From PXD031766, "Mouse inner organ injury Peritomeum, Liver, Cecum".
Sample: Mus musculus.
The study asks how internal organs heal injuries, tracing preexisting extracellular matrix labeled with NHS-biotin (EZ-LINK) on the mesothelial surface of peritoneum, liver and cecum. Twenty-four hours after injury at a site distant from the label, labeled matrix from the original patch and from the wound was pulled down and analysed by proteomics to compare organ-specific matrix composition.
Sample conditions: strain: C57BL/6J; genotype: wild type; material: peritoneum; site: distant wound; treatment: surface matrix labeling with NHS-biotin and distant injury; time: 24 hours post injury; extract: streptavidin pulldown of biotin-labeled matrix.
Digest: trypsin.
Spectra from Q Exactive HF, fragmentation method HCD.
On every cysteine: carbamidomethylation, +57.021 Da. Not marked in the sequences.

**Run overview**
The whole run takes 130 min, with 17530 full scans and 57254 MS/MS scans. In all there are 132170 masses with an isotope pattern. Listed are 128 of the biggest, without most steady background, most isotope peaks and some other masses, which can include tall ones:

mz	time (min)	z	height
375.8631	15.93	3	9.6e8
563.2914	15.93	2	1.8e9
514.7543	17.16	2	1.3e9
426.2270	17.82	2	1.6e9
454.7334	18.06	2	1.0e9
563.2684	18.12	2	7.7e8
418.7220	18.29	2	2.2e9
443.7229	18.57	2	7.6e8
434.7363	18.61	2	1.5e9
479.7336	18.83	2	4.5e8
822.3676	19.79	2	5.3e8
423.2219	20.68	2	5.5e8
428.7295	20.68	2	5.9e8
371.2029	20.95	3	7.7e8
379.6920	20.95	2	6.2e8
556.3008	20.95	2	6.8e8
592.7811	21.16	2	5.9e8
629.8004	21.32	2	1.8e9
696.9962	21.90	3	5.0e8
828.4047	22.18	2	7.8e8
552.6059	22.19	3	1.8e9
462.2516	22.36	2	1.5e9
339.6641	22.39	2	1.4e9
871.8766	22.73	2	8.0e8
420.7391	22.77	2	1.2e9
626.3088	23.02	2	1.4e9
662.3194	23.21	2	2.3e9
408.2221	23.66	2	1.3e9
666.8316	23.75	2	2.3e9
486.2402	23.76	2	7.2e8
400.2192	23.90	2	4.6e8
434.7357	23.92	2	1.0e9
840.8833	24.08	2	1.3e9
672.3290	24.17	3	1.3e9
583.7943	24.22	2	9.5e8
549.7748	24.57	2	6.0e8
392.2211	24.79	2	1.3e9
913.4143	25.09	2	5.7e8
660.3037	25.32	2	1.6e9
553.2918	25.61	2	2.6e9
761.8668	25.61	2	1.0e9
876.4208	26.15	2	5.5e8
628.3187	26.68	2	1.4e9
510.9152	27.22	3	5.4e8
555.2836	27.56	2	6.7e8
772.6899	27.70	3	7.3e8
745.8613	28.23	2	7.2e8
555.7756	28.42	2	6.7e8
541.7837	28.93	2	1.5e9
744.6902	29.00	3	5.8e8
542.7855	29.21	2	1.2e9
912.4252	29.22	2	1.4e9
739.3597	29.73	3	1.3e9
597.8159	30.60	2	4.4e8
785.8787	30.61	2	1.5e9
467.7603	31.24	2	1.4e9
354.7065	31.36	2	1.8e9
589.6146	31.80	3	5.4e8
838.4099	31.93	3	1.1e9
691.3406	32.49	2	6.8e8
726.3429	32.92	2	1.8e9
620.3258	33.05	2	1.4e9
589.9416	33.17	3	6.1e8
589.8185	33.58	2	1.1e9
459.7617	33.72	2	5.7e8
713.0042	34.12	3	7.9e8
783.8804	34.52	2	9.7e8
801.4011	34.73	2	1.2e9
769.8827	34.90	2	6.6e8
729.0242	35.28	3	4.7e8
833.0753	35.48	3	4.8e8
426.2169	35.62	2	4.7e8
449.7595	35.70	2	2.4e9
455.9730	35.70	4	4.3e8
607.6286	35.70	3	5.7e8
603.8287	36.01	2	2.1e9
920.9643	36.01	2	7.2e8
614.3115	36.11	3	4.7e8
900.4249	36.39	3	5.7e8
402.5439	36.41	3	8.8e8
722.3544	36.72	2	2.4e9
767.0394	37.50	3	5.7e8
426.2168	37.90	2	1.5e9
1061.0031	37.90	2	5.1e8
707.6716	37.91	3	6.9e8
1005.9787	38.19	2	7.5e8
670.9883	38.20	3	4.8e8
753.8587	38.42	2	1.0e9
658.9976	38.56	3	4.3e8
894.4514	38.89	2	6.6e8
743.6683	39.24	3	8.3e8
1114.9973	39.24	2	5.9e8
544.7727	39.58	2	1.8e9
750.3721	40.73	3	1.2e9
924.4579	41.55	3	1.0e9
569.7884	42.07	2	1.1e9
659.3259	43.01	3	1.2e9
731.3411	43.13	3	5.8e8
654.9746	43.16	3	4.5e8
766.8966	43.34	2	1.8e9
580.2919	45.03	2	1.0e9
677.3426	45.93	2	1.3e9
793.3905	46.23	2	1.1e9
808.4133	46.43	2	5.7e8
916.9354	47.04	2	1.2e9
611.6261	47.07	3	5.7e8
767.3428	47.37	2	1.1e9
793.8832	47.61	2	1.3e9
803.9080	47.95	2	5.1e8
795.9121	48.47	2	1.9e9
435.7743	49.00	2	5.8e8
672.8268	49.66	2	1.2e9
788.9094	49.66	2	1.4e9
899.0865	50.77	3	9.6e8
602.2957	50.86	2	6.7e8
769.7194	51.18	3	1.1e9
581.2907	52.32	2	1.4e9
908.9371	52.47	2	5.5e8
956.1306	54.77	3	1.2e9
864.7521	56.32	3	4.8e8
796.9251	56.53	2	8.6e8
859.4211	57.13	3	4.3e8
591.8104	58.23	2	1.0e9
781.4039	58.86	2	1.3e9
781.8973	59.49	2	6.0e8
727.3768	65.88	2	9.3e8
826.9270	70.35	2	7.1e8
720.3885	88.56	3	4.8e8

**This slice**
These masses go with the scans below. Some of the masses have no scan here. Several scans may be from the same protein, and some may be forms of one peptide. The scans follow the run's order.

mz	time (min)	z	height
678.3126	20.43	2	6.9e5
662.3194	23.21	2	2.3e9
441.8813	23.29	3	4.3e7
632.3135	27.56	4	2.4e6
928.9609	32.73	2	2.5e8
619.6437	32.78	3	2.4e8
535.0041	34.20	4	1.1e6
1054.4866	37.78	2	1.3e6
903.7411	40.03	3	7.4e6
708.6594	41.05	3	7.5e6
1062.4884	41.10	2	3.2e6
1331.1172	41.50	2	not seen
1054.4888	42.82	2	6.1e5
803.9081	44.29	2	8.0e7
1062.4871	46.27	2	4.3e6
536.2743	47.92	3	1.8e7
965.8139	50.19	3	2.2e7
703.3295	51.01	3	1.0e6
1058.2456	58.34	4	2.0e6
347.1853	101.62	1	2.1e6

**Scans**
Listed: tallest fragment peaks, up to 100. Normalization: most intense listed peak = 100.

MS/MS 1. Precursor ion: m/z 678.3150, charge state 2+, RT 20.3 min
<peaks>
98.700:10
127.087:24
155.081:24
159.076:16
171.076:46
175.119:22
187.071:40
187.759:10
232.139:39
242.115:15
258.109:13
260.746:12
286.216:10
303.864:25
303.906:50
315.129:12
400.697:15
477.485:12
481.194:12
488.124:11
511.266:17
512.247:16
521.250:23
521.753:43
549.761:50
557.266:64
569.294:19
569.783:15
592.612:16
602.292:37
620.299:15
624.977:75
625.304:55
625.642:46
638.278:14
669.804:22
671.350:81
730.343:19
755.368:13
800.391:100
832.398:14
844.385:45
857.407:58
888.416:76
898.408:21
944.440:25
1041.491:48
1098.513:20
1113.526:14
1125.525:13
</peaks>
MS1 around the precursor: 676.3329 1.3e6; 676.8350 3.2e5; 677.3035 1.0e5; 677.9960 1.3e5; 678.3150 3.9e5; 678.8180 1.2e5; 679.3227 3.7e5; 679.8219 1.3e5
Top candidate: GEAGPSGP[Oxidation]P[Oxidation]GP[Oxidation]TGAR
Est. probability: 0.70
Could also be: none in contention
What each peak is: y1 at 175.12, y8 at 800.39, y8^2 at 400.70, y9 at 857.41, y10 at 944.44, y11 at 1041.49, y11^2 at 521.25, y12 at 1098.51, y12^2 at 549.76, b2 at 187.07, b3 at 258.11, b4 at 315.13, y6-NH3 at 557.27, y11-H2O^2 at 512.25, a2 at 159.08, prec-NH3^2 at 669.80, int GPS at 242.12

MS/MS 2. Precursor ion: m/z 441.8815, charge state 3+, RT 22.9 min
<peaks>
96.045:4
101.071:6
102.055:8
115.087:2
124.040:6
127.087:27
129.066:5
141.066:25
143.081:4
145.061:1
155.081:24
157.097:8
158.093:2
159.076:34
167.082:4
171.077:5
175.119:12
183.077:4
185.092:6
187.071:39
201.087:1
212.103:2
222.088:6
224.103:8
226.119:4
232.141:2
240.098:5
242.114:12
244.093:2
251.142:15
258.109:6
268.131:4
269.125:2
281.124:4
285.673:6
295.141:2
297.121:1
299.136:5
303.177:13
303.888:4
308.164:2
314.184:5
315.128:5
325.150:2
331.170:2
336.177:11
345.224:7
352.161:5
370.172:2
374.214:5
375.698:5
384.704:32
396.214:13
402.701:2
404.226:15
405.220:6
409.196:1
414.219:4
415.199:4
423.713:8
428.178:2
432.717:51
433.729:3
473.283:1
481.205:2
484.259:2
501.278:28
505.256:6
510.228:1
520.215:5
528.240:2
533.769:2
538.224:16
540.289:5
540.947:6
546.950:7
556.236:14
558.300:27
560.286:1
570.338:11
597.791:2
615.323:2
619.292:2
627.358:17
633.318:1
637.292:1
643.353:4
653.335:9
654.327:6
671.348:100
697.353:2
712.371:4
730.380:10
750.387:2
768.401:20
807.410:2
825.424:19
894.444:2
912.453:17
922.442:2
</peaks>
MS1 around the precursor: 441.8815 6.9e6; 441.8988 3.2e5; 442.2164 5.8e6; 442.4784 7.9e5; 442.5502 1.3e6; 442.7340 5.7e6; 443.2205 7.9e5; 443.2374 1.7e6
Top candidate: GEAGPSGPP[Oxidation]GPTGAR
Est. probability: 0.90
Could also be: none in contention
What each peak is: y1 at 175.12, y3 at 303.18, y4 at 404.23, y5 at 501.28, y5^2 at 251.14, y6 at 558.30, y7 at 671.35, y7^2 at 336.18, y8 at 768.40, y8^2 at 384.70, y9 at 825.42, y10 at 912.45, y11^2 at 505.26, y12^2 at 533.77, b2 at 187.07, b3 at 258.11, b4 at 315.13, b7 at 556.24, y1-NH3 at 158.09, y6-H2O at 540.29, y7-H2O at 653.34, y7-NH3 at 654.33, y8-H2O at 750.39, y8-H2O^2 at 375.70, y9-H2O at 807.41, y10-H2O at 894.44, y13-H2O^2 at 560.29, b3-H2O at 240.10, b4-H2O at 297.12, b6-H2O at 481.21, b7-H2O at 538.22, a2 at 159.08, a7 at 528.24, int AG-CO at 101.07, int GP-CO at 127.09, int AG at 129.07, int P[Oxidation]G-CO at 143.08, int SG at 145.06, int GP at 155.08, int PS-CO at 157.10, int PS-H2O at 167.08, int P[Oxidation]G at 171.08, int EA-H2O at 183.08, int PS at 185.09, int EA at 201.09, int GPS-H2O at 224.10, int AGP at 226.12, int GPS at 242.11, int GPP[Oxidation] at 268.13, int GPSG at 299.14, int GPP[Oxidation]G at 325.15, Imm-E at 102.06

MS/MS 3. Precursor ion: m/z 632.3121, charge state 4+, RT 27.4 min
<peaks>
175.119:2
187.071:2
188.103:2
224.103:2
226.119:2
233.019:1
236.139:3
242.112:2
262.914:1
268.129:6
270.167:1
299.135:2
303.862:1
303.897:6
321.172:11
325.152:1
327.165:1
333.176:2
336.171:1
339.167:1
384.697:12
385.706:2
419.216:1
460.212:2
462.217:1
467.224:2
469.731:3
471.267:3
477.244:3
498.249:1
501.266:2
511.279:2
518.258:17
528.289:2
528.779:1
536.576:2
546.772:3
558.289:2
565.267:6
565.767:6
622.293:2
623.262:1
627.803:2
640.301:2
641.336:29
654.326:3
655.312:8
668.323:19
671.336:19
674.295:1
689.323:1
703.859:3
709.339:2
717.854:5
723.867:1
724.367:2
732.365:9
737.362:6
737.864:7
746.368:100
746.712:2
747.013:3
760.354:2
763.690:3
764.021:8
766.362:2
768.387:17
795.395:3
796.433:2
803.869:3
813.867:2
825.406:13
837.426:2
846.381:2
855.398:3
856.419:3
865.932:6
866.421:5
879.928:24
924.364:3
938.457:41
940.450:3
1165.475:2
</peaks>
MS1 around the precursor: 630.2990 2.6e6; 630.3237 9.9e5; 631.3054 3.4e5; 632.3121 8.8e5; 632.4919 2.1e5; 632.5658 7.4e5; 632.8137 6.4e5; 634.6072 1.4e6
Top candidate: GPRGETGPAGRP[Oxidation]GEVGPP[Oxidation]GPP[Oxidation]GPAGEK
Est. probability: 0.70
Could also be: none in contention
What each peak is: y3 at 333.18, y5 at 501.27, y6 at 558.29, y7 at 671.34, y7^2 at 336.17, y8 at 768.39, y8^2 at 384.70, y9 at 825.41, y10 at 938.46, y10^2 at 469.73, y11^2 at 518.26, y12^2 at 546.77, b7 at 655.31, b14^2 at 668.32, b15^2 at 717.85, b16^2 at 746.37, b19^2 at 879.93, y7-H2O^2 at 327.17, b15-NH3^2 at 709.34, b16-H2O^2 at 737.36, int GE at 187.07, int GPA at 226.12, int GPP[Oxidation] at 268.13, int GPP[Oxidation]G at 325.15, int P[Oxidation]GPA at 339.17, b16-H2O^2 iso1 at 737.86

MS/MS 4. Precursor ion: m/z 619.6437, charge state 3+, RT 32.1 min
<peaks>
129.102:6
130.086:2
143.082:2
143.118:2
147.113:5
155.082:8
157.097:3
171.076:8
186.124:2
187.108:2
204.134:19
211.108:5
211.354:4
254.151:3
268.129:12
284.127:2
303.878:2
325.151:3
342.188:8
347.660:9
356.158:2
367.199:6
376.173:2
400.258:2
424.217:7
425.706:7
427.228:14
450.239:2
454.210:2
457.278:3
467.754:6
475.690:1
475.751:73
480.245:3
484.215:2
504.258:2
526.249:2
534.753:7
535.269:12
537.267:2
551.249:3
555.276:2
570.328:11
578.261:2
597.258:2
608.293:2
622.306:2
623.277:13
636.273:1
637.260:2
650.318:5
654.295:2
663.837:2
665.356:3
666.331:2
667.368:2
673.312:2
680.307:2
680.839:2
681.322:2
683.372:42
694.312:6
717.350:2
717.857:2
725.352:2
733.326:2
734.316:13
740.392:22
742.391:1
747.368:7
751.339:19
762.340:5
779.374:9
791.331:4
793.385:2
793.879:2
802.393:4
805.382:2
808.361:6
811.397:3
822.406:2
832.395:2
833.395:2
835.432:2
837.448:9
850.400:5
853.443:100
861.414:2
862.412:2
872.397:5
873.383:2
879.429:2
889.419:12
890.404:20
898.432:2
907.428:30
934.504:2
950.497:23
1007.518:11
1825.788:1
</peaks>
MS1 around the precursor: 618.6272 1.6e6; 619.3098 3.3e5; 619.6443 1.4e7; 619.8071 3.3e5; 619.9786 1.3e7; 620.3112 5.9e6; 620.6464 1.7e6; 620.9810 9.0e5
Top candidate: VGPP[Oxidation]GPSGNAGPP[Oxidation]GP[Oxidation]P[Oxidation]GPVGK
Est. probability: 0.90
Could also be: none in contention
What each peak is: y1 at 147.11, y2 at 204.13, y4 at 400.26, y5 at 457.28, y6 at 570.33, y7 at 683.37, y7^2 at 342.19, y8 at 740.39, y9 at 853.44, y9^2 at 427.23, y10 at 950.50, y10^2 at 475.75, y11 at 1007.52, y11^2 at 504.26, y16^2 at 717.35, y18^2 at 802.39, y20^2 at 879.43, b2 at 157.10, b3 at 254.15, b4 at 367.20, b5 at 424.22, b9 at 779.37, b10 at 850.40, b11 at 907.43, y1-NH3 at 130.09, y2-H2O at 186.12, y2-NH3 at 187.11, y18-H2O^2 at 793.39, y18-NH3^2 at 793.88, b9-NH3 at 762.34, b10-H2O at 832.40, b11-H2O at 889.42, b11-NH3 at 890.40, a2 at 129.10, a10 at 822.41, int P[Oxidation]G-CO at 143.08, int GP at 155.08, int P[Oxidation]G at 171.08, int PP[Oxidation] at 211.11, int GPP[Oxidation] at 268.13, int P[Oxidation]GP[Oxidation] at 284.13, int GPP[Oxidation]G at 325.15, int PSGN at 356.16, int P[Oxidation]P[Oxidation]GPV at 480.25, int PSGNAG at 484.22, int P[Oxidation]P[Oxidation]GPVG at 537.27, int PP[Oxidation]GP[Oxidation]P[Oxidation]G at 551.25, y16^2 iso1 at 717.86

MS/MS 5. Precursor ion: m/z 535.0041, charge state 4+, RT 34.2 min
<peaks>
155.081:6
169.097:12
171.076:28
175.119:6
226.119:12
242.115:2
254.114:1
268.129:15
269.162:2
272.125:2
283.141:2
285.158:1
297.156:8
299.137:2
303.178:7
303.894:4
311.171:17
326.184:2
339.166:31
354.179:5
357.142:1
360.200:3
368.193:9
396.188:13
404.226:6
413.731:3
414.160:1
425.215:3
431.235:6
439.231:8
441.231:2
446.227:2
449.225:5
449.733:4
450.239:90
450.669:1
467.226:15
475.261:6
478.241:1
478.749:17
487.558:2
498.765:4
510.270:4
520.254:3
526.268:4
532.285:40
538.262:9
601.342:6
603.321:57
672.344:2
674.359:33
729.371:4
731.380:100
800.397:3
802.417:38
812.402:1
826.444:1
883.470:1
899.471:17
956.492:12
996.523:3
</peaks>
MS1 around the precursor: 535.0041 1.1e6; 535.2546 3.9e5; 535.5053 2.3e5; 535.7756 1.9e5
Top candidate: GSP[Oxidation]GADGPAGSP[Oxidation]GTP[Oxidation]GPQGIAGQR
Est. probability: 0.20
Could also be: GSPGADGP[Oxidation]AGSP[Oxidation]GTP[Oxidation]GPQGIAGQR (prob. 0.15)
Too few site-determining ions to place the modification firmly.
What each peak is, assuming the first: y1 at 175.12, y2 at 303.18, y3 at 360.20, y4 at 431.24, y6 at 601.34, y8^2 at 413.73, y9 at 883.47, y10 at 996.52, y10^2 at 498.77

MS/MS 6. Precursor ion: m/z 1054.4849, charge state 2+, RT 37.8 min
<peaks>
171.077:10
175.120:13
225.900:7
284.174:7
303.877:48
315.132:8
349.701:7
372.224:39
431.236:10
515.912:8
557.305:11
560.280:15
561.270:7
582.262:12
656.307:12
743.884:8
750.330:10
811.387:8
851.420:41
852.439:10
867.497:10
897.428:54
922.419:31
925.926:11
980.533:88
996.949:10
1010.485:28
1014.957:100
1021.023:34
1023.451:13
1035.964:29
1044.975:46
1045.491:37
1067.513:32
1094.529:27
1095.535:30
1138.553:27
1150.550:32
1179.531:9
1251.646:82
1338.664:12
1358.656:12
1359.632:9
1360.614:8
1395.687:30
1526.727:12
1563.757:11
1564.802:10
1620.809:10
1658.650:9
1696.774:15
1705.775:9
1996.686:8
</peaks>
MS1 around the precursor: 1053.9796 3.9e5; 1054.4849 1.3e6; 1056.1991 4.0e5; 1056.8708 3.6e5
Top candidate: GEAGPP[Oxidation]GP[Oxidation]AGFAGPP[Oxidation]GADGQPGAK
Est. probability: 0.40
Could also be: none in contention
What each peak is: y4 at 372.22, y6 at 557.31, y11 at 1010.49, y12 at 1067.51, y13 at 1138.55, y17 at 1526.73, y19 at 1696.77, y20^2 at 897.43, y21^2 at 925.93, b4 at 315.13, b7 at 582.26, y13-NH3^2 at 561.27, y16-H2O at 1395.69, b12-H2O at 1023.45, prec-H2O^2 at 1045.49

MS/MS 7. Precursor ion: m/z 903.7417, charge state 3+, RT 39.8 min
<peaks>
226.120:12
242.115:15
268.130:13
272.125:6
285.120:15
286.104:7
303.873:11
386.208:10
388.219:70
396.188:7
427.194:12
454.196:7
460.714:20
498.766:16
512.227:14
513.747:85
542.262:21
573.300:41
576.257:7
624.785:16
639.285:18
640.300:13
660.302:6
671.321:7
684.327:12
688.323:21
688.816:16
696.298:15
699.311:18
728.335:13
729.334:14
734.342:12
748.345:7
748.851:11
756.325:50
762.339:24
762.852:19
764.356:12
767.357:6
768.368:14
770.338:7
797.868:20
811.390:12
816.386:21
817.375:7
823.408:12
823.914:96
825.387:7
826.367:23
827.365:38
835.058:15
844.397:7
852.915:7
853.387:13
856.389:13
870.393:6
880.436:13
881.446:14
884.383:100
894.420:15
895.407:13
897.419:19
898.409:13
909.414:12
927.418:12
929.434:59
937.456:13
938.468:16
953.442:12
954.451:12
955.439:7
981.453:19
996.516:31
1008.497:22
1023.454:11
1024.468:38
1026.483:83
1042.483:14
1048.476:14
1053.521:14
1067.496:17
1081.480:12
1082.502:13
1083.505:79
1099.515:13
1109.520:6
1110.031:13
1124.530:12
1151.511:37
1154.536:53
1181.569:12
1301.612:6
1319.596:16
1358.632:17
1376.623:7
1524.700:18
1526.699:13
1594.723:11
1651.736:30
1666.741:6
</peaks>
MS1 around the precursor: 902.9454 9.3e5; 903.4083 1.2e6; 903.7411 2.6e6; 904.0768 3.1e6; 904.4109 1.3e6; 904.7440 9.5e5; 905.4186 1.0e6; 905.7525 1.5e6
Top candidate: GAP[Oxidation]GDRGEAGP[Oxidation]P[Oxidation]GP[Oxidation]AGFAGPP[Oxidation]GADGQP[Oxidation]GAK
Est. probability: 0.30
Could also be: none in contention
What each peak is: y4 at 388.22, y6 at 573.30, y7 at 688.32, y9 at 816.39, y10 at 929.43, y11 at 1026.48, y11^2 at 513.75, y12 at 1083.51, y12^2 at 542.26, y13 at 1154.54, y14 at 1301.61, y15 at 1358.63, b3 at 242.12, b8 at 756.33, b9 at 827.37, b10 at 884.38, y17-H2O at 1524.70, y17-H2O^2 at 762.85, b16-NH3^2 at 696.30, a8 at 728.34, a10 at 856.39, int AGP at 226.12, int GPP[Oxidation] at 268.13, int P[Oxidation]GD at 286.10, int PP[Oxidation]GAD at 454.20

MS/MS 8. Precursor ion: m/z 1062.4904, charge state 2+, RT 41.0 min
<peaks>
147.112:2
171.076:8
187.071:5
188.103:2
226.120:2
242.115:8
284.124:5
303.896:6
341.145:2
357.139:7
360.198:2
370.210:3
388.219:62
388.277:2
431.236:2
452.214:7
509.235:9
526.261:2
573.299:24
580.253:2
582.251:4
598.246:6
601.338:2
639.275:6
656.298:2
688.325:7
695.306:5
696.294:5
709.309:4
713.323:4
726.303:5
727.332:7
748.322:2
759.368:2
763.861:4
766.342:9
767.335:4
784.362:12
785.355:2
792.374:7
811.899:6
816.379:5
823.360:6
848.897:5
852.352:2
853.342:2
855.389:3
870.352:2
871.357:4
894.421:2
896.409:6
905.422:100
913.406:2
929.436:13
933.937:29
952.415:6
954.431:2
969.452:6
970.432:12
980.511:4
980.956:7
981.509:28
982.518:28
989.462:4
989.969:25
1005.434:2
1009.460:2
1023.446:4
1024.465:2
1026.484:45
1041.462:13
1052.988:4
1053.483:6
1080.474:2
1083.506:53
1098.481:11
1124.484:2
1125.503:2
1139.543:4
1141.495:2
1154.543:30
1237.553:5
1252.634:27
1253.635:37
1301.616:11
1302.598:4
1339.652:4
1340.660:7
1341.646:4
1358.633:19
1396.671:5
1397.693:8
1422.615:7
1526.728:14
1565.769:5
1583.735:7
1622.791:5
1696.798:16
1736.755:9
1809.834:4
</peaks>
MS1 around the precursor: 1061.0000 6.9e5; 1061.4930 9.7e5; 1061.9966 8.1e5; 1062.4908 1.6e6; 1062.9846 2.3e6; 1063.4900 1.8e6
Top candidate: GEAGP[Oxidation]P[Oxidation]GPAGFAGPP[Oxidation]GADGQP[Oxidation]GAK
Est. probability: 0.75
Could also be: none in contention
What each peak is: y1 at 147.11, y4 at 388.22, y6 at 573.30, y7 at 688.33, y8 at 759.37, y9 at 816.38, y10 at 929.44, y11 at 1026.48, y12 at 1083.51, y13 at 1154.54, y14 at 1301.62, y15 at 1358.63, y17 at 1526.73, y17^2 at 763.86, y18 at 1583.74, y18^2 at 792.37, y19 at 1696.80, y19^2 at 848.90, y20 at 1809.83, y20^2 at 905.42, y21^2 at 933.94, y22^2 at 969.45, b2 at 187.07, b7 at 598.25, b8 at 695.31, b9 at 766.34, b10 at 823.36, b11 at 970.43, b12 at 1041.46, b13 at 1098.48, b20 at 1736.76, y4-H2O at 370.21, y11-NH3 at 1009.46, y20-H2O^2 at 896.41, b9-H2O at 748.32, b11-H2O at 952.42, b12-H2O at 1023.45, b13-H2O at 1080.47, prec-H2O^2 at 1053.48, int GP[Oxidation] at 171.08, int GPA at 226.12, int QP[Oxidation] at 242.12, int GP[Oxidation]P[Oxidation] at 284.12, int GP[Oxidation]P[Oxidation]G at 341.15, int P[Oxidation]GAD at 357.14, int P[Oxidation]P[Oxidation]GPA at 452.21, int P[Oxidation]P[Oxidation]GPAG at 509.24

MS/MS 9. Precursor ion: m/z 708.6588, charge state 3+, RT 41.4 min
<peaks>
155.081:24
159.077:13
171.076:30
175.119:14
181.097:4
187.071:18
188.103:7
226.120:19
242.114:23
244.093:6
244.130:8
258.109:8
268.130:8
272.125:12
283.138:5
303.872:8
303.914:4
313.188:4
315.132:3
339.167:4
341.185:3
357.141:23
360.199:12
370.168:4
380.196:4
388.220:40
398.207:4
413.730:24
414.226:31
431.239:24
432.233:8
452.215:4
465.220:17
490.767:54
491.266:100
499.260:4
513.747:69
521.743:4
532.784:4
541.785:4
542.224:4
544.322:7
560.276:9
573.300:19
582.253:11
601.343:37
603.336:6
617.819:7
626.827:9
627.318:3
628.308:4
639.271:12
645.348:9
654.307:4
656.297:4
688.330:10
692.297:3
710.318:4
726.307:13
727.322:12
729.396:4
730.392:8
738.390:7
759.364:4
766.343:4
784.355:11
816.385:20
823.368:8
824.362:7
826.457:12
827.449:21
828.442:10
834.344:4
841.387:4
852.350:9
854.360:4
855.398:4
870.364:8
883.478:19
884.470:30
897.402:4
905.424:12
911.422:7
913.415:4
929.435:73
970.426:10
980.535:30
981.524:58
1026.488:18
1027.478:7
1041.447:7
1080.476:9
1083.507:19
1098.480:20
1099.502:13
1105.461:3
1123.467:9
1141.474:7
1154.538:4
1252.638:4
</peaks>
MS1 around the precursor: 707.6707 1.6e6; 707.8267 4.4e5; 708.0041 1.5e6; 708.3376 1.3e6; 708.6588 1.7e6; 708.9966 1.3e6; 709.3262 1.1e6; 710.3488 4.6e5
Top candidate: GEAGPP[Oxidation]GP[Oxidation]AGFAGPP[Oxidation]GADGQP[Oxidation]GAK
Est. probability: 0.65
Could also be: none in contention
What each peak is: y4 at 388.22, y6 at 573.30, y7 at 688.33, y8 at 759.36, y9 at 816.39, y10 at 929.44, y10^2 at 465.22, y11 at 1026.49, y11^2 at 513.75, y12 at 1083.51, y13 at 1154.54, y20^2 at 905.42, b2 at 187.07, b3 at 258.11, b4 at 315.13, b7 at 582.25, b9 at 766.34, b11 at 970.43, b13 at 1098.48, y10-H2O at 911.42, b13-H2O at 1080.48, a2 at 159.08, int AGP at 226.12, int GP[Oxidation]A at 242.11, int GAD at 244.09, int GPP[Oxidation] at 268.13, int AGPP[Oxidation] at 339.17, int P[Oxidation]GAD at 357.14, int PP[Oxidation]GP[Oxidation]A at 452.22, int P[Oxidation]GADGQ at 542.22

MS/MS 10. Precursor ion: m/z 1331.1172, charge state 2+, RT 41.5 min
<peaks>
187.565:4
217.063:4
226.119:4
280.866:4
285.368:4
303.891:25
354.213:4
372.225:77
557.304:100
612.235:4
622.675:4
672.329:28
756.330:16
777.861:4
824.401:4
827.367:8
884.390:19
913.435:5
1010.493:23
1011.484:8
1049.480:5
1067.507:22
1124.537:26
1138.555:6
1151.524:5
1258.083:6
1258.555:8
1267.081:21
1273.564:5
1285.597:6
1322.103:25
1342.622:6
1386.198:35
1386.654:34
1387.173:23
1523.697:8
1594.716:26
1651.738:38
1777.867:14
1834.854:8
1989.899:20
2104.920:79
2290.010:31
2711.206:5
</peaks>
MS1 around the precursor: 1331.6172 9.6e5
Top candidate: GAP[Oxidation]GDRGEAGPP[Oxidation]GPAGFAGPP[Oxidation]GADGQPGAK
Est. probability: 0.70
Could also be: none in contention
What each peak is: y4 at 372.23, y6 at 557.30, y7 at 672.33, y10 at 913.44, y11 at 1010.49, y12 at 1067.51, y13 at 1138.56, y14 at 1285.60, y15 at 1342.62, y20 at 1777.87, y21 at 1834.85, y25^2 at 1124.54, y28^2 at 1267.08, b8 at 756.33, b9 at 827.37, b10 at 884.39, b13 at 1151.52, b17 at 1523.70, b18 at 1594.72, b19 at 1651.74, b23 at 1989.90, b24 at 2104.92, b26 at 2290.01, b29^2 at 1258.08, y4-H2O at 354.21, y12-H2O at 1049.48, y28-NH3^2 at 1258.56, prec-H2O^2 at 1322.10, int QP at 226.12

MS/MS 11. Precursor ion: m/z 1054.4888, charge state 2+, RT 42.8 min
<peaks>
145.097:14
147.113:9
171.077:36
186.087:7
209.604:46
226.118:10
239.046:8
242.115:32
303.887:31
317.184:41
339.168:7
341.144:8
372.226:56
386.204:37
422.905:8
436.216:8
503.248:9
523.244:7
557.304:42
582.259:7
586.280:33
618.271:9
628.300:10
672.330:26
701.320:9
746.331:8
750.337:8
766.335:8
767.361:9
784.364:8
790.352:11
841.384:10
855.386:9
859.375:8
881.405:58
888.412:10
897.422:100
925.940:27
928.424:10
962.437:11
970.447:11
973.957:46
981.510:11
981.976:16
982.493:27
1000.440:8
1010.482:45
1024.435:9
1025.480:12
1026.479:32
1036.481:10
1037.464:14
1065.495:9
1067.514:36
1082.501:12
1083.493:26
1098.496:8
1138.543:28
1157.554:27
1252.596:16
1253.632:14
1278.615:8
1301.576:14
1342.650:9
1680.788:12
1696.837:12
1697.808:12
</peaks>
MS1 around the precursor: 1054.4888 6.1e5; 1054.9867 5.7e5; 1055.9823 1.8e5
Top candidate: GEAGPP[Oxidation]GP[Oxidation]AGFAGPP[Oxidation]GADGQPGAK
Est. probability: 0.30
Could also be: GEAGP[Oxidation]P[Oxidation]GPAGFAGPP[Oxidation]GADGQPGAK (prob. 0.30); GEAGP[Oxidation]PGP[Oxidation]AGFAGPP[Oxidation]GADGQPGAK (prob. 0.05)
Too few site-determining ions to place the modification firmly.
What each peak is, assuming the first: y1 at 147.11, y4 at 372.23, y6 at 557.30, y7 at 672.33, y11 at 1010.48, y12 at 1067.51, y13 at 1138.54, y15 at 1342.65, y20^2 at 897.42, y21^2 at 925.94, b7 at 582.26, b9 at 766.34, b13 at 1098.50, y20-H2O^2 at 888.41, int AGP at 226.12, int GP[Oxidation]A at 242.12, int AGPP[Oxidation] at 339.17

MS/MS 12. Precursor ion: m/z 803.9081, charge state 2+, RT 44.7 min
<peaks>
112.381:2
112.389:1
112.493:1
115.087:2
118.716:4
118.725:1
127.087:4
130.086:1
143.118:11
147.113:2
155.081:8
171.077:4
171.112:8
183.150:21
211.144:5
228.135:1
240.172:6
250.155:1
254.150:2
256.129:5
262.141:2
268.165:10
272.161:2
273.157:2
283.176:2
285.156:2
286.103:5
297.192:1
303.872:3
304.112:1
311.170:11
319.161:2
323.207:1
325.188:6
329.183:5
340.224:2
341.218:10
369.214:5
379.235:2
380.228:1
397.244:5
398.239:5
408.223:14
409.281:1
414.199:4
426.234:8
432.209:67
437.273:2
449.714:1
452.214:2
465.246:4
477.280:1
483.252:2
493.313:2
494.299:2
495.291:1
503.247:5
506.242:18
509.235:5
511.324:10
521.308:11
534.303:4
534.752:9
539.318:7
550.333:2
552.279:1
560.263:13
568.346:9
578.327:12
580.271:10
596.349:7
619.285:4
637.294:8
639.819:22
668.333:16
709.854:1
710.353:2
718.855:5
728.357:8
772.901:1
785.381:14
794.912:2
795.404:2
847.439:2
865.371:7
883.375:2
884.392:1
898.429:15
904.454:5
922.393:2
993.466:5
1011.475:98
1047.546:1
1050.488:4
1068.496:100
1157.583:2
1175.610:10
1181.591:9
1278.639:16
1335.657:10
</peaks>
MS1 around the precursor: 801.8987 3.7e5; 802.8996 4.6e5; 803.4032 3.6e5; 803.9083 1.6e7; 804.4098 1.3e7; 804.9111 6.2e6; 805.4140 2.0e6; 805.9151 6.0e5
Top candidate: GLTGPIGP[Oxidation]P[Oxidation]GPAGAP[Oxidation]GDK
Est. probability: 0.90
Could also be: none in contention
What each peak is: y1 at 147.11, y2 at 262.14, y3 at 319.16, y4 at 432.21, y5 at 503.25, y6 at 560.26, y8 at 728.36, y9 at 785.38, y10 at 898.43, y10^2 at 449.71, y11 at 1011.48, y11^2 at 506.24, y12 at 1068.50, y12^2 at 534.75, y13 at 1181.59, y14 at 1278.64, y14^2 at 639.82, y15 at 1335.66, y15^2 at 668.33, y16^2 at 718.86, b2 at 171.11, b3 at 272.16, b4 at 329.18, b5 at 426.23, b6 at 539.32, b12 at 1047.55, b14 at 1175.61, y1-NH3 at 130.09, y4-H2O at 414.20, y8-H2O at 710.35, y11-H2O at 993.47, y12-H2O at 1050.49, y16-H2O^2 at 709.85, b3-H2O at 254.15, b4-H2O at 311.17, b5-H2O at 408.22, b6-H2O at 521.31, b7-H2O at 578.33, b14-H2O at 1157.58, a2 at 143.12, a5 at 398.24, a6 at 511.32, prec-H2O^2 at 794.91, prec-NH3^2 at 795.40, int GP-CO at 127.09, int GP at 155.08, int GP[Oxidation] at 171.08, int PI-CO at 183.15, int PI at 211.14, int TGP at 256.13, int GPI at 268.17, int P[Oxidation]GD at 286.10, int GPIG at 325.19, int LTGP at 369.21, int P[Oxidation]P[Oxidation]GPA at 452.21, int P[Oxidation]P[Oxidation]GPAG at 509.24

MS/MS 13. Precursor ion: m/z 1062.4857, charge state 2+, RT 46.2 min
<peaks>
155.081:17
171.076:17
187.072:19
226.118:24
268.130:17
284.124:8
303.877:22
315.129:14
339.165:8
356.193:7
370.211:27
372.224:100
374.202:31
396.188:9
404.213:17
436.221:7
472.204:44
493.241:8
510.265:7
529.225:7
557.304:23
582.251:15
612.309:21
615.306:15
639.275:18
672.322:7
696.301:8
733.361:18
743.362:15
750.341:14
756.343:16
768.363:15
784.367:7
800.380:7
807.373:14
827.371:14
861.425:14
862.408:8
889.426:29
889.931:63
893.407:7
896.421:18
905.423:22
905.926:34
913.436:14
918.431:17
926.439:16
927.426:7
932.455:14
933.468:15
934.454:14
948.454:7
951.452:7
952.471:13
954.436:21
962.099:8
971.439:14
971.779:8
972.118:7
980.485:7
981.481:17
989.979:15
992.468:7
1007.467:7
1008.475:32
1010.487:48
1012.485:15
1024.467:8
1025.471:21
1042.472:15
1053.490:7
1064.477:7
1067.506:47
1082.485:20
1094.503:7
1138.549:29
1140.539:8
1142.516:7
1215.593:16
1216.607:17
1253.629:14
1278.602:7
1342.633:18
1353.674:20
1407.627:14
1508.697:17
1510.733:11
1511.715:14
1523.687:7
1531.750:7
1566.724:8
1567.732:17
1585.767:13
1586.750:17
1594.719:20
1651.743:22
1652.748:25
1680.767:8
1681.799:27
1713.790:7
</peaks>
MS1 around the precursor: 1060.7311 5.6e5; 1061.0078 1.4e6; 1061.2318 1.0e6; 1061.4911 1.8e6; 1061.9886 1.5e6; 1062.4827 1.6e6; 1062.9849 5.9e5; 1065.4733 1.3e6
Top candidate: GEAGP[Oxidation]P[Oxidation]GP[Oxidation]AGFAGPP[Oxidation]GADGQPGAK
Est. probability: 0.65
Could also be: none in contention
What each peak is: y4 at 372.22, y6 at 557.30, y7 at 672.32, y8 at 743.36, y9 at 800.38, y10 at 913.44, y11 at 1010.49, y12 at 1067.51, y13 at 1138.55, y15 at 1342.63, y20^2 at 905.42, b2 at 187.07, b4 at 315.13, y10-NH3 at 896.42, y11-H2O at 992.47, y17-H2O at 1508.70, y18-NH3 at 1566.72, y23-NH3^2 at 1025.47, prec-H2O^2 at 1053.49, int AGP at 226.12, int GPP[Oxidation] at 268.13, int GP[Oxidation]P[Oxidation] at 284.12, int AGPP[Oxidation] at 339.17, y20^2 iso1 at 905.93

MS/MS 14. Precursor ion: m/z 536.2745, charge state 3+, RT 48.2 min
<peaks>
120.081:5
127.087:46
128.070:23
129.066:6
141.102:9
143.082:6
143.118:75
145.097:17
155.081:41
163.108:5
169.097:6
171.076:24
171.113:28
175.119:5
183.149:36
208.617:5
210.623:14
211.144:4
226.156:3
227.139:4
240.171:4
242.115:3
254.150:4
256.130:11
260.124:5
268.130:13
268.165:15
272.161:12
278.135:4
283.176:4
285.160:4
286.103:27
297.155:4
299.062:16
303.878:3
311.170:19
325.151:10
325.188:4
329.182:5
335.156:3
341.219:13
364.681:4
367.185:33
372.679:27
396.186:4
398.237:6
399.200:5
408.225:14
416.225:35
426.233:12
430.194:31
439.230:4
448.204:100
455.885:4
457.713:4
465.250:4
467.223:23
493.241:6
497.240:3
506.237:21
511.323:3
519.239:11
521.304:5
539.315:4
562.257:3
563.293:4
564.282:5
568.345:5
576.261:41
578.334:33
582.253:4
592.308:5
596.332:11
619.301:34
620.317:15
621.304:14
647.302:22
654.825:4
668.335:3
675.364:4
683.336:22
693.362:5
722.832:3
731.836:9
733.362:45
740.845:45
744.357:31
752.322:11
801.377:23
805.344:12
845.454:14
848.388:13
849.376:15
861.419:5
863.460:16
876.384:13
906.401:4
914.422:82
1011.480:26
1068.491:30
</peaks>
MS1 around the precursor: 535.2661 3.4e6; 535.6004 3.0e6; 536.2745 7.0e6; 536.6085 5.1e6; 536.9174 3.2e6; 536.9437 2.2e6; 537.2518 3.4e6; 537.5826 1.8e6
Top candidate: no reliable match

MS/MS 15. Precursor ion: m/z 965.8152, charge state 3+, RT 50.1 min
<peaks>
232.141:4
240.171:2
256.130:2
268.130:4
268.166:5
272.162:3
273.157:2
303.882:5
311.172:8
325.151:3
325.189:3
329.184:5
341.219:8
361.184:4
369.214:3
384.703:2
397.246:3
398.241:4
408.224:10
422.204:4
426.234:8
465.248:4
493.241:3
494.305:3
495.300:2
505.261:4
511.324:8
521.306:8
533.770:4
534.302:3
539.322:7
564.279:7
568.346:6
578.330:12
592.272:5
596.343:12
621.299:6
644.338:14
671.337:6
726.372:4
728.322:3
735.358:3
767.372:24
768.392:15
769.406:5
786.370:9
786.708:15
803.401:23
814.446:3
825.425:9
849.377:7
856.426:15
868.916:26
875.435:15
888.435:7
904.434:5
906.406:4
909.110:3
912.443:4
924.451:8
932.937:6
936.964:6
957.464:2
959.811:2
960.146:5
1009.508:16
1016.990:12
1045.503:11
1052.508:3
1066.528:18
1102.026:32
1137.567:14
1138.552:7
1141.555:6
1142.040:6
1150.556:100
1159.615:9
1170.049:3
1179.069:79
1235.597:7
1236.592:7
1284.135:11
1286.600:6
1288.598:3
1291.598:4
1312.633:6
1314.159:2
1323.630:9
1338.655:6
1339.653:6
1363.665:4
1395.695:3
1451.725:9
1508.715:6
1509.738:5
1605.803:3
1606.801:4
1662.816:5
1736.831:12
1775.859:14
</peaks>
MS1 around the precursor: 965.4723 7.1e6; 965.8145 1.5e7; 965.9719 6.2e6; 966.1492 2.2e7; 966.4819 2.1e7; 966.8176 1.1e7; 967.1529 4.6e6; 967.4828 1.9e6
Relative to scan 12, the neutral mass is about 1288.62 Da heavier. Recurring here: scan 12's b3, b4, b5 and b6. Shifted by that mass, divided by the ion's charge: scan 12's y11^2 to 1150.56 (y26^2 here), y12^2 to 1179.07 (y27^2 here), y14^2 to 1284.14 (y29^2 here), y15^2 to 1312.63 (y30^2 here).
Top candidate: GLTGPIGPP[Oxidation]GPAGAP[Oxidation]GDKGEAGPSGPP[Oxidation]GPTGAR
Est. probability: 0.70
Could also be: none in contention
What each peak is: y8 at 768.39, y8^2 at 384.70, y9 at 825.43, y10 at 912.44, y11 at 1009.51, y11^2 at 505.26, y12 at 1066.53, y12^2 at 533.77, y13 at 1137.57, y15 at 1323.63, y16 at 1451.73, y16^2 at 726.37, y19 at 1736.83, y19^2 at 868.92, y20^2 at 904.43, y21^2 at 932.94, y23^2 at 1016.99, y24^2 at 1045.50, y25^2 at 1102.03, y26^2 at 1150.56, y27^2 at 1179.07, y28^2 at 1235.60, y29^2 at 1284.14, y30^2 at 1312.63, y30^3 at 875.44, y31^3 at 909.11, b3 at 272.16, b4 at 329.18, b5 at 426.23, b6 at 539.32, b7 at 596.34, b14 at 1159.62, y26-H2O^2 at 1141.56, y26-NH3^2 at 1142.04, y27-H2O^2 at 1170.05, b4-H2O at 311.17, b5-H2O at 408.22, b6-H2O at 521.31, b7-H2O at 578.33, a5 at 398.24, a6 at 511.32, a7 at 568.35, prec-H2O^3 at 959.81, prec-NH3^3 at 960.15, int TGP at 256.13, int GPP[Oxidation] at 268.13, int GPI at 268.17, int GPP[Oxidation]G at 325.15, int GPIG at 325.19, int LTGP at 369.21, int PP[Oxidation]GPAG at 493.24

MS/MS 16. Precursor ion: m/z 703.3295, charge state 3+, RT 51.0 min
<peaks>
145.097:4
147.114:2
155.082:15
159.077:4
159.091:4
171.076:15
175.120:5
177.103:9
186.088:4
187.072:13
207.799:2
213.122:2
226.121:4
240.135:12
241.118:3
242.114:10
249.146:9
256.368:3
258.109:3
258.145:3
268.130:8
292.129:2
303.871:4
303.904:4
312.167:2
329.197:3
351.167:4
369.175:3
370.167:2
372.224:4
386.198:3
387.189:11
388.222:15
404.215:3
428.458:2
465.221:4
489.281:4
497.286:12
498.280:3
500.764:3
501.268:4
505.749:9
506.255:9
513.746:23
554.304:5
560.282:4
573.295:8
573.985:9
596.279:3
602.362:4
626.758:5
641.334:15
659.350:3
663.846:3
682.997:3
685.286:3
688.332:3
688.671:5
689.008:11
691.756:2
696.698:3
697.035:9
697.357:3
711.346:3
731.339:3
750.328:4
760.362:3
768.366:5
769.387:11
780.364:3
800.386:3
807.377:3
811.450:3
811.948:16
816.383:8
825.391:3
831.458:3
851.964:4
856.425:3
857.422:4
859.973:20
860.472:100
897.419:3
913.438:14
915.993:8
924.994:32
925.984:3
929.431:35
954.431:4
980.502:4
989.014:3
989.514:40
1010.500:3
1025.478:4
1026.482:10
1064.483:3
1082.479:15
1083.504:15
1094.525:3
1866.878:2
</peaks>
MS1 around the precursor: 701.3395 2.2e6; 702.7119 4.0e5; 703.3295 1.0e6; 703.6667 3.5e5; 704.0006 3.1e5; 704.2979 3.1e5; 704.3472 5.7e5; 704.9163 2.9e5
Top candidate: GEAGPP[Oxidation]GPAGFAGPP[Oxidation]GADGQP[Oxidation]GAK
Est. probability: 0.60
Could also be: GEAGPPGP[Oxidation]AGFAGPP[Oxidation]GADGQP[Oxidation]GAK (prob. 0.05)
Too few site-determining ions to place the modification firmly.
What each peak is, assuming the first: y1 at 147.11, y4 at 388.22, y6 at 573.30, y7 at 688.33, y9 at 816.38, y10 at 929.43, y10^2 at 465.22, y11 at 1026.48, y11^2 at 513.75, y12 at 1083.50, y20^2 at 897.42, b2 at 187.07, b3 at 258.11, b9 at 750.33, b10 at 807.38, b11 at 954.43, b12 at 1025.48, b13 at 1082.48, y3-NH3 at 258.15, b13-H2O at 1064.48, a2 at 159.08, int AGP at 226.12, int P[Oxidation]GA at 242.11, int GPP[Oxidation] at 268.13

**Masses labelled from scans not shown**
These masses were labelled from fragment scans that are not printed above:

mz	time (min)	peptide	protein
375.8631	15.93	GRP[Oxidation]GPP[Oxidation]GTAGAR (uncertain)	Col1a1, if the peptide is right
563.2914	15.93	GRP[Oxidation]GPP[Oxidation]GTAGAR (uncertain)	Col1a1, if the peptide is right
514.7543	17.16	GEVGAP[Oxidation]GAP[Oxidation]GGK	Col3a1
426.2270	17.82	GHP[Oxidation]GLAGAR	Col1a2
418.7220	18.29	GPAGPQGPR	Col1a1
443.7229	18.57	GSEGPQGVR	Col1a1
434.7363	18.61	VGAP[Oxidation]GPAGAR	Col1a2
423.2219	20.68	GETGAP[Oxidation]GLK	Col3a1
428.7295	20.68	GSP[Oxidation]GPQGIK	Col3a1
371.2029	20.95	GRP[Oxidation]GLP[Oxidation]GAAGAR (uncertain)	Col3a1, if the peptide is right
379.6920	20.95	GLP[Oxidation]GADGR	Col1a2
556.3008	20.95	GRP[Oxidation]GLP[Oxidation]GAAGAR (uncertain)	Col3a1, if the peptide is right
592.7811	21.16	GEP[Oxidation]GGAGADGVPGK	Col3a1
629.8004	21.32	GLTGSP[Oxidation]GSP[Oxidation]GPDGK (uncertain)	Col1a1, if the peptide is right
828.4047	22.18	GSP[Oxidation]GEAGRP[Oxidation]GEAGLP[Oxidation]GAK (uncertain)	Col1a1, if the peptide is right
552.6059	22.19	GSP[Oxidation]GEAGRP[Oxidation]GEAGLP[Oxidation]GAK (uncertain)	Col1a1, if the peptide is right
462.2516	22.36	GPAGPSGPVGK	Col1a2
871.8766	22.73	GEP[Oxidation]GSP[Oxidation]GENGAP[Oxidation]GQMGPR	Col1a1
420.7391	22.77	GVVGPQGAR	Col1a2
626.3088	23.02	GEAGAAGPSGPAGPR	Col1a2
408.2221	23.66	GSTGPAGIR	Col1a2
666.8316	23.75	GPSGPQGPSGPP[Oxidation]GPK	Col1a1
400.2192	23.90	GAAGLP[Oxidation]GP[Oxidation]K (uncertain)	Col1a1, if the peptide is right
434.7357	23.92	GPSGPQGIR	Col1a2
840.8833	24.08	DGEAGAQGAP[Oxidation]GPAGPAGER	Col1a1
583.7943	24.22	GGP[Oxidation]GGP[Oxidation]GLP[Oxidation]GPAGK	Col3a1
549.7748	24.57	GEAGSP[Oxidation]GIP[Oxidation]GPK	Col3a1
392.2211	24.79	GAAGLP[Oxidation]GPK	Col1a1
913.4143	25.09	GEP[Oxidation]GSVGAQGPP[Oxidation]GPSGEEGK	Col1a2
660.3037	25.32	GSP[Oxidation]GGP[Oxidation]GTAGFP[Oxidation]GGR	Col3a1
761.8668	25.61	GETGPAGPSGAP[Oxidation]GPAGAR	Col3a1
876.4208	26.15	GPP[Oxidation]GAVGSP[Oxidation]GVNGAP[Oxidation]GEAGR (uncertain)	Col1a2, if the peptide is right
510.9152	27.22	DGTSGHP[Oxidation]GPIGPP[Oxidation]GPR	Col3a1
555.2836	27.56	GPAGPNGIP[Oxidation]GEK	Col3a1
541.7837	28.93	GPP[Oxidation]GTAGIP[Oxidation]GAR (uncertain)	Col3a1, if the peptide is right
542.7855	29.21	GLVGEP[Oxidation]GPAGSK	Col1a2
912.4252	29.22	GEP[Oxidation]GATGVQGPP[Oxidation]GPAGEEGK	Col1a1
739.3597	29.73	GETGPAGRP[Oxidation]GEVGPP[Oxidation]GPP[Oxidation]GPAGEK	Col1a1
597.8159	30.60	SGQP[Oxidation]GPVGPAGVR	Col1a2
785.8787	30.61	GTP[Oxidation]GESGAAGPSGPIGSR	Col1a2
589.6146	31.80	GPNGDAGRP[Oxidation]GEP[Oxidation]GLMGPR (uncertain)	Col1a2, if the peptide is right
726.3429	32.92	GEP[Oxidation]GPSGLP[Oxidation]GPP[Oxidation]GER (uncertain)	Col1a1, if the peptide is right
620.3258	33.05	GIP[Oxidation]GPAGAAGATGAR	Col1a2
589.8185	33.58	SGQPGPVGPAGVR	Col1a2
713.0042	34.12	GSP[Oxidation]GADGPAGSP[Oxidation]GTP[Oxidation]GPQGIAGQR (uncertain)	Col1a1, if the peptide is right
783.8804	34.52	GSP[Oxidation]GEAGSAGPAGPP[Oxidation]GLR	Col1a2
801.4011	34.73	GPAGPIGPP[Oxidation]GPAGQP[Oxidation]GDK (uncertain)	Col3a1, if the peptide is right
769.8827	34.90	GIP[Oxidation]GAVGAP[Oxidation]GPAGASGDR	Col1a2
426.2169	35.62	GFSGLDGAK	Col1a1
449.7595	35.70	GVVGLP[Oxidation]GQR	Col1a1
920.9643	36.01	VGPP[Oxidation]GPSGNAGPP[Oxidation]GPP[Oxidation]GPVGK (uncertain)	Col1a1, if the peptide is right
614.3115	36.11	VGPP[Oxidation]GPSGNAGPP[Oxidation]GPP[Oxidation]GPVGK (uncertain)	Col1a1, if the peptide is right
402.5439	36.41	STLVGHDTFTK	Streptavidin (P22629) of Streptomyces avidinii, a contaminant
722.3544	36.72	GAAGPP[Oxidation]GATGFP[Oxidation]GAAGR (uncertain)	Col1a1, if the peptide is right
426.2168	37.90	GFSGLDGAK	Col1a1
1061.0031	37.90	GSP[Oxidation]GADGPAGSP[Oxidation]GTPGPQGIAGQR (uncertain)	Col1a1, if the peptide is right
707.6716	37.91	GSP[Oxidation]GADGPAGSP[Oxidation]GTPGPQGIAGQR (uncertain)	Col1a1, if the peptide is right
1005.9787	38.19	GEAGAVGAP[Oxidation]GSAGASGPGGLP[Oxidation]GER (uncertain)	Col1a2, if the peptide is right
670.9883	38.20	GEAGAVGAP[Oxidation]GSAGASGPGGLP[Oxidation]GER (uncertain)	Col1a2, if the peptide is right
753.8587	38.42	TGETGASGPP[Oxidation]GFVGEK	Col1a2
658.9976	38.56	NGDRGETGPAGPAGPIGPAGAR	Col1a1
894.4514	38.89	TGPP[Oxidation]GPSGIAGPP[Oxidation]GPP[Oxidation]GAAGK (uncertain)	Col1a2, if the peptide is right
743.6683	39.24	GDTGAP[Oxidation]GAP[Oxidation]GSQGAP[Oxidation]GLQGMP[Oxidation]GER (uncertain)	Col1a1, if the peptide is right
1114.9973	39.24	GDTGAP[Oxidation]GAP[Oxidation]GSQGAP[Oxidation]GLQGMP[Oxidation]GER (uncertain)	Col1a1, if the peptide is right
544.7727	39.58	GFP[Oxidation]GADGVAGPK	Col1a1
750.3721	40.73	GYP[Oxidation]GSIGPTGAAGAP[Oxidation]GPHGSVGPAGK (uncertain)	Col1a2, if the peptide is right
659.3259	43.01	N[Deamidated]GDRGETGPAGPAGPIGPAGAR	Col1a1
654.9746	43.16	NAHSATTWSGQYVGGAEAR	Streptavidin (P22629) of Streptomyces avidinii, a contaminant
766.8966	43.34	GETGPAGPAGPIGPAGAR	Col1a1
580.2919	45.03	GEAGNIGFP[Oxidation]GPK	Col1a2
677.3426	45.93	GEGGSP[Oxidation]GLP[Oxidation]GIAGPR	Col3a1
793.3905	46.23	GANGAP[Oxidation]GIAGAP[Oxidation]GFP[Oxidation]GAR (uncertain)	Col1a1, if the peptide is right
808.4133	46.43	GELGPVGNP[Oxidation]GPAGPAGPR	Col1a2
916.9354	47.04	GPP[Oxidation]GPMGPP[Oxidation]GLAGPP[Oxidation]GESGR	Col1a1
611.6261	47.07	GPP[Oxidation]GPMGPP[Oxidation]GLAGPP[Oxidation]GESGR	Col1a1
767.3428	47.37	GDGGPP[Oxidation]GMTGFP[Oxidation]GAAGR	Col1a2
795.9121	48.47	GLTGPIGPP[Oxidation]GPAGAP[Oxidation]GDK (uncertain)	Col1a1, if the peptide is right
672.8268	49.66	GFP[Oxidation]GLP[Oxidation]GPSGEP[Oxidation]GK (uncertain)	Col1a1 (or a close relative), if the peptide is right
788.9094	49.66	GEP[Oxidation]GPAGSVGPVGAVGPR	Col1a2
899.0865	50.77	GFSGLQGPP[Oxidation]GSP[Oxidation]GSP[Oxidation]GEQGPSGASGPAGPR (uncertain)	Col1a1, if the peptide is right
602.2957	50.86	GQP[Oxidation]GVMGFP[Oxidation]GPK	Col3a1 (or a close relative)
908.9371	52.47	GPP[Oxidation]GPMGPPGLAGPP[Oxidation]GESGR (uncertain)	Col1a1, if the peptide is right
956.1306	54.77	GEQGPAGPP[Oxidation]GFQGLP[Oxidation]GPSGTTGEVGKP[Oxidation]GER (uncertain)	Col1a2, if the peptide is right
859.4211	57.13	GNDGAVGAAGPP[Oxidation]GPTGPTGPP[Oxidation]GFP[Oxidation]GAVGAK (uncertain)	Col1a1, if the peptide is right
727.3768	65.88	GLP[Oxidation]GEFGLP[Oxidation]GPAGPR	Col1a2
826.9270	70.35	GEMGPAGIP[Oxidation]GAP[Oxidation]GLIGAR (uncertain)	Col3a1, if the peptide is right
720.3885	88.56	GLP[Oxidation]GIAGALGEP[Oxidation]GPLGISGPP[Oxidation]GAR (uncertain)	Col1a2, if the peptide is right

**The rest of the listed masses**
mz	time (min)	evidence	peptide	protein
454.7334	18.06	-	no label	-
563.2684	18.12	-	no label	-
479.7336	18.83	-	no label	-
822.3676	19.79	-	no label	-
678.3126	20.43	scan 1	GEAGPSGP[Oxidation]P[Oxidation]GP[Oxidation]TGAR (uncertain)	Col1a1, if the peptide is right
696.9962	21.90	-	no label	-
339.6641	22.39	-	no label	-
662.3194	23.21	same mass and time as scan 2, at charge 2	GEAGPSGPP[Oxidation]GPTGAR	Col1a1
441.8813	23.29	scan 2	GEAGPSGPP[Oxidation]GPTGAR	Col1a1
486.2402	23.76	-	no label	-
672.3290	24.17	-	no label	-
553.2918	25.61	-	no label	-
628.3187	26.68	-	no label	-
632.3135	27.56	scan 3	GPRGETGPAGRP[Oxidation]GEVGPP[Oxidation]GPP[Oxidation]GPAGEK (uncertain)	Col1a1, if the peptide is right
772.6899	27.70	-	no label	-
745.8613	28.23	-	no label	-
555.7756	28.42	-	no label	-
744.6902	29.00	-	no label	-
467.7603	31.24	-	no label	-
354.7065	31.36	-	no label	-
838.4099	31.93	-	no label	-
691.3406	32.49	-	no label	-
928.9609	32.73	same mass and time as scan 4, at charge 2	VGPP[Oxidation]GPSGNAGPP[Oxidation]GP[Oxidation]P[Oxidation]GPVGK	Col1a1
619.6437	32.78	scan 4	VGPP[Oxidation]GPSGNAGPP[Oxidation]GP[Oxidation]P[Oxidation]GPVGK	Col1a1
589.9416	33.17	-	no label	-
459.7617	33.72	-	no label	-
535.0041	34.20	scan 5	GSP[Oxidation]GADGPAGSP[Oxidation]GTP[Oxidation]GPQGIAGQR (only a guess)	Col1a1, if the peptide is right
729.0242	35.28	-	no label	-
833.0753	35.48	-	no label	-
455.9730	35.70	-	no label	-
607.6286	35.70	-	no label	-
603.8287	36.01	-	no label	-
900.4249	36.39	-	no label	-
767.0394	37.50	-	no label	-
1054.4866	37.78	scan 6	GEAGPP[Oxidation]GP[Oxidation]AGFAGPP[Oxidation]GADGQPGAK (only a guess)	Col1a1, if the peptide is right
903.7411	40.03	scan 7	GAP[Oxidation]GDRGEAGP[Oxidation]P[Oxidation]GP[Oxidation]AGFAGPP[Oxidation]GADGQP[Oxidation]GAK (only a guess)	Col1a1, if the peptide is right
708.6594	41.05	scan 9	GEAGPP[Oxidation]GP[Oxidation]AGFAGPP[Oxidation]GADGQP[Oxidation]GAK (uncertain)	Col1a1, if the peptide is right
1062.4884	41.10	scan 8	GEAGP[Oxidation]P[Oxidation]GPAGFAGPP[Oxidation]GADGQP[Oxidation]GAK (uncertain)	Col1a1, if the peptide is right
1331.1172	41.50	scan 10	GAP[Oxidation]GDRGEAGPP[Oxidation]GPAGFAGPP[Oxidation]GADGQPGAK (uncertain)	Col1a1, if the peptide is right
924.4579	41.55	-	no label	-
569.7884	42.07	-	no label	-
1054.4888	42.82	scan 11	GEAGPP[Oxidation]GP[Oxidation]AGFAGPP[Oxidation]GADGQPGAK (only a guess)	Col1a1, if the peptide is right
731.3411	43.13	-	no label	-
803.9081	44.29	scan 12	GLTGPIGP[Oxidation]P[Oxidation]GPAGAP[Oxidation]GDK	Col1a1
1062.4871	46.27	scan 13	GEAGP[Oxidation]P[Oxidation]GP[Oxidation]AGFAGPP[Oxidation]GADGQPGAK (uncertain)	Col1a1, if the peptide is right
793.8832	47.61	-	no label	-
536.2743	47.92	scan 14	no label	-
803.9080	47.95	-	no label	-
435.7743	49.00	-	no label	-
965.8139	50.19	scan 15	GLTGPIGPP[Oxidation]GPAGAP[Oxidation]GDKGEAGPSGPP[Oxidation]GPTGAR (uncertain)	Col1a1, if the peptide is right
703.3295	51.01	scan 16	GEAGPP[Oxidation]GPAGFAGPP[Oxidation]GADGQP[Oxidation]GAK (uncertain)	Col1a1, if the peptide is right
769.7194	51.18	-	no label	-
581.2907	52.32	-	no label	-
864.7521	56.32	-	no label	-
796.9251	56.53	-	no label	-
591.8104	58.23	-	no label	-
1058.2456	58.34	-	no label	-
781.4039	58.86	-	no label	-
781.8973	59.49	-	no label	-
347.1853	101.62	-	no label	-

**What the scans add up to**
- Scans 2, 4 and 12: 3 peptides of Collagen alpha-1(I) chain (Col1a1, P11087). These scans cover residues 753-785 and 872-892 of its 1453 residues. Scans 1, 3, 5, 6, 7, 8, 9, 10, 11, 13, 15 and 16 may belong here too.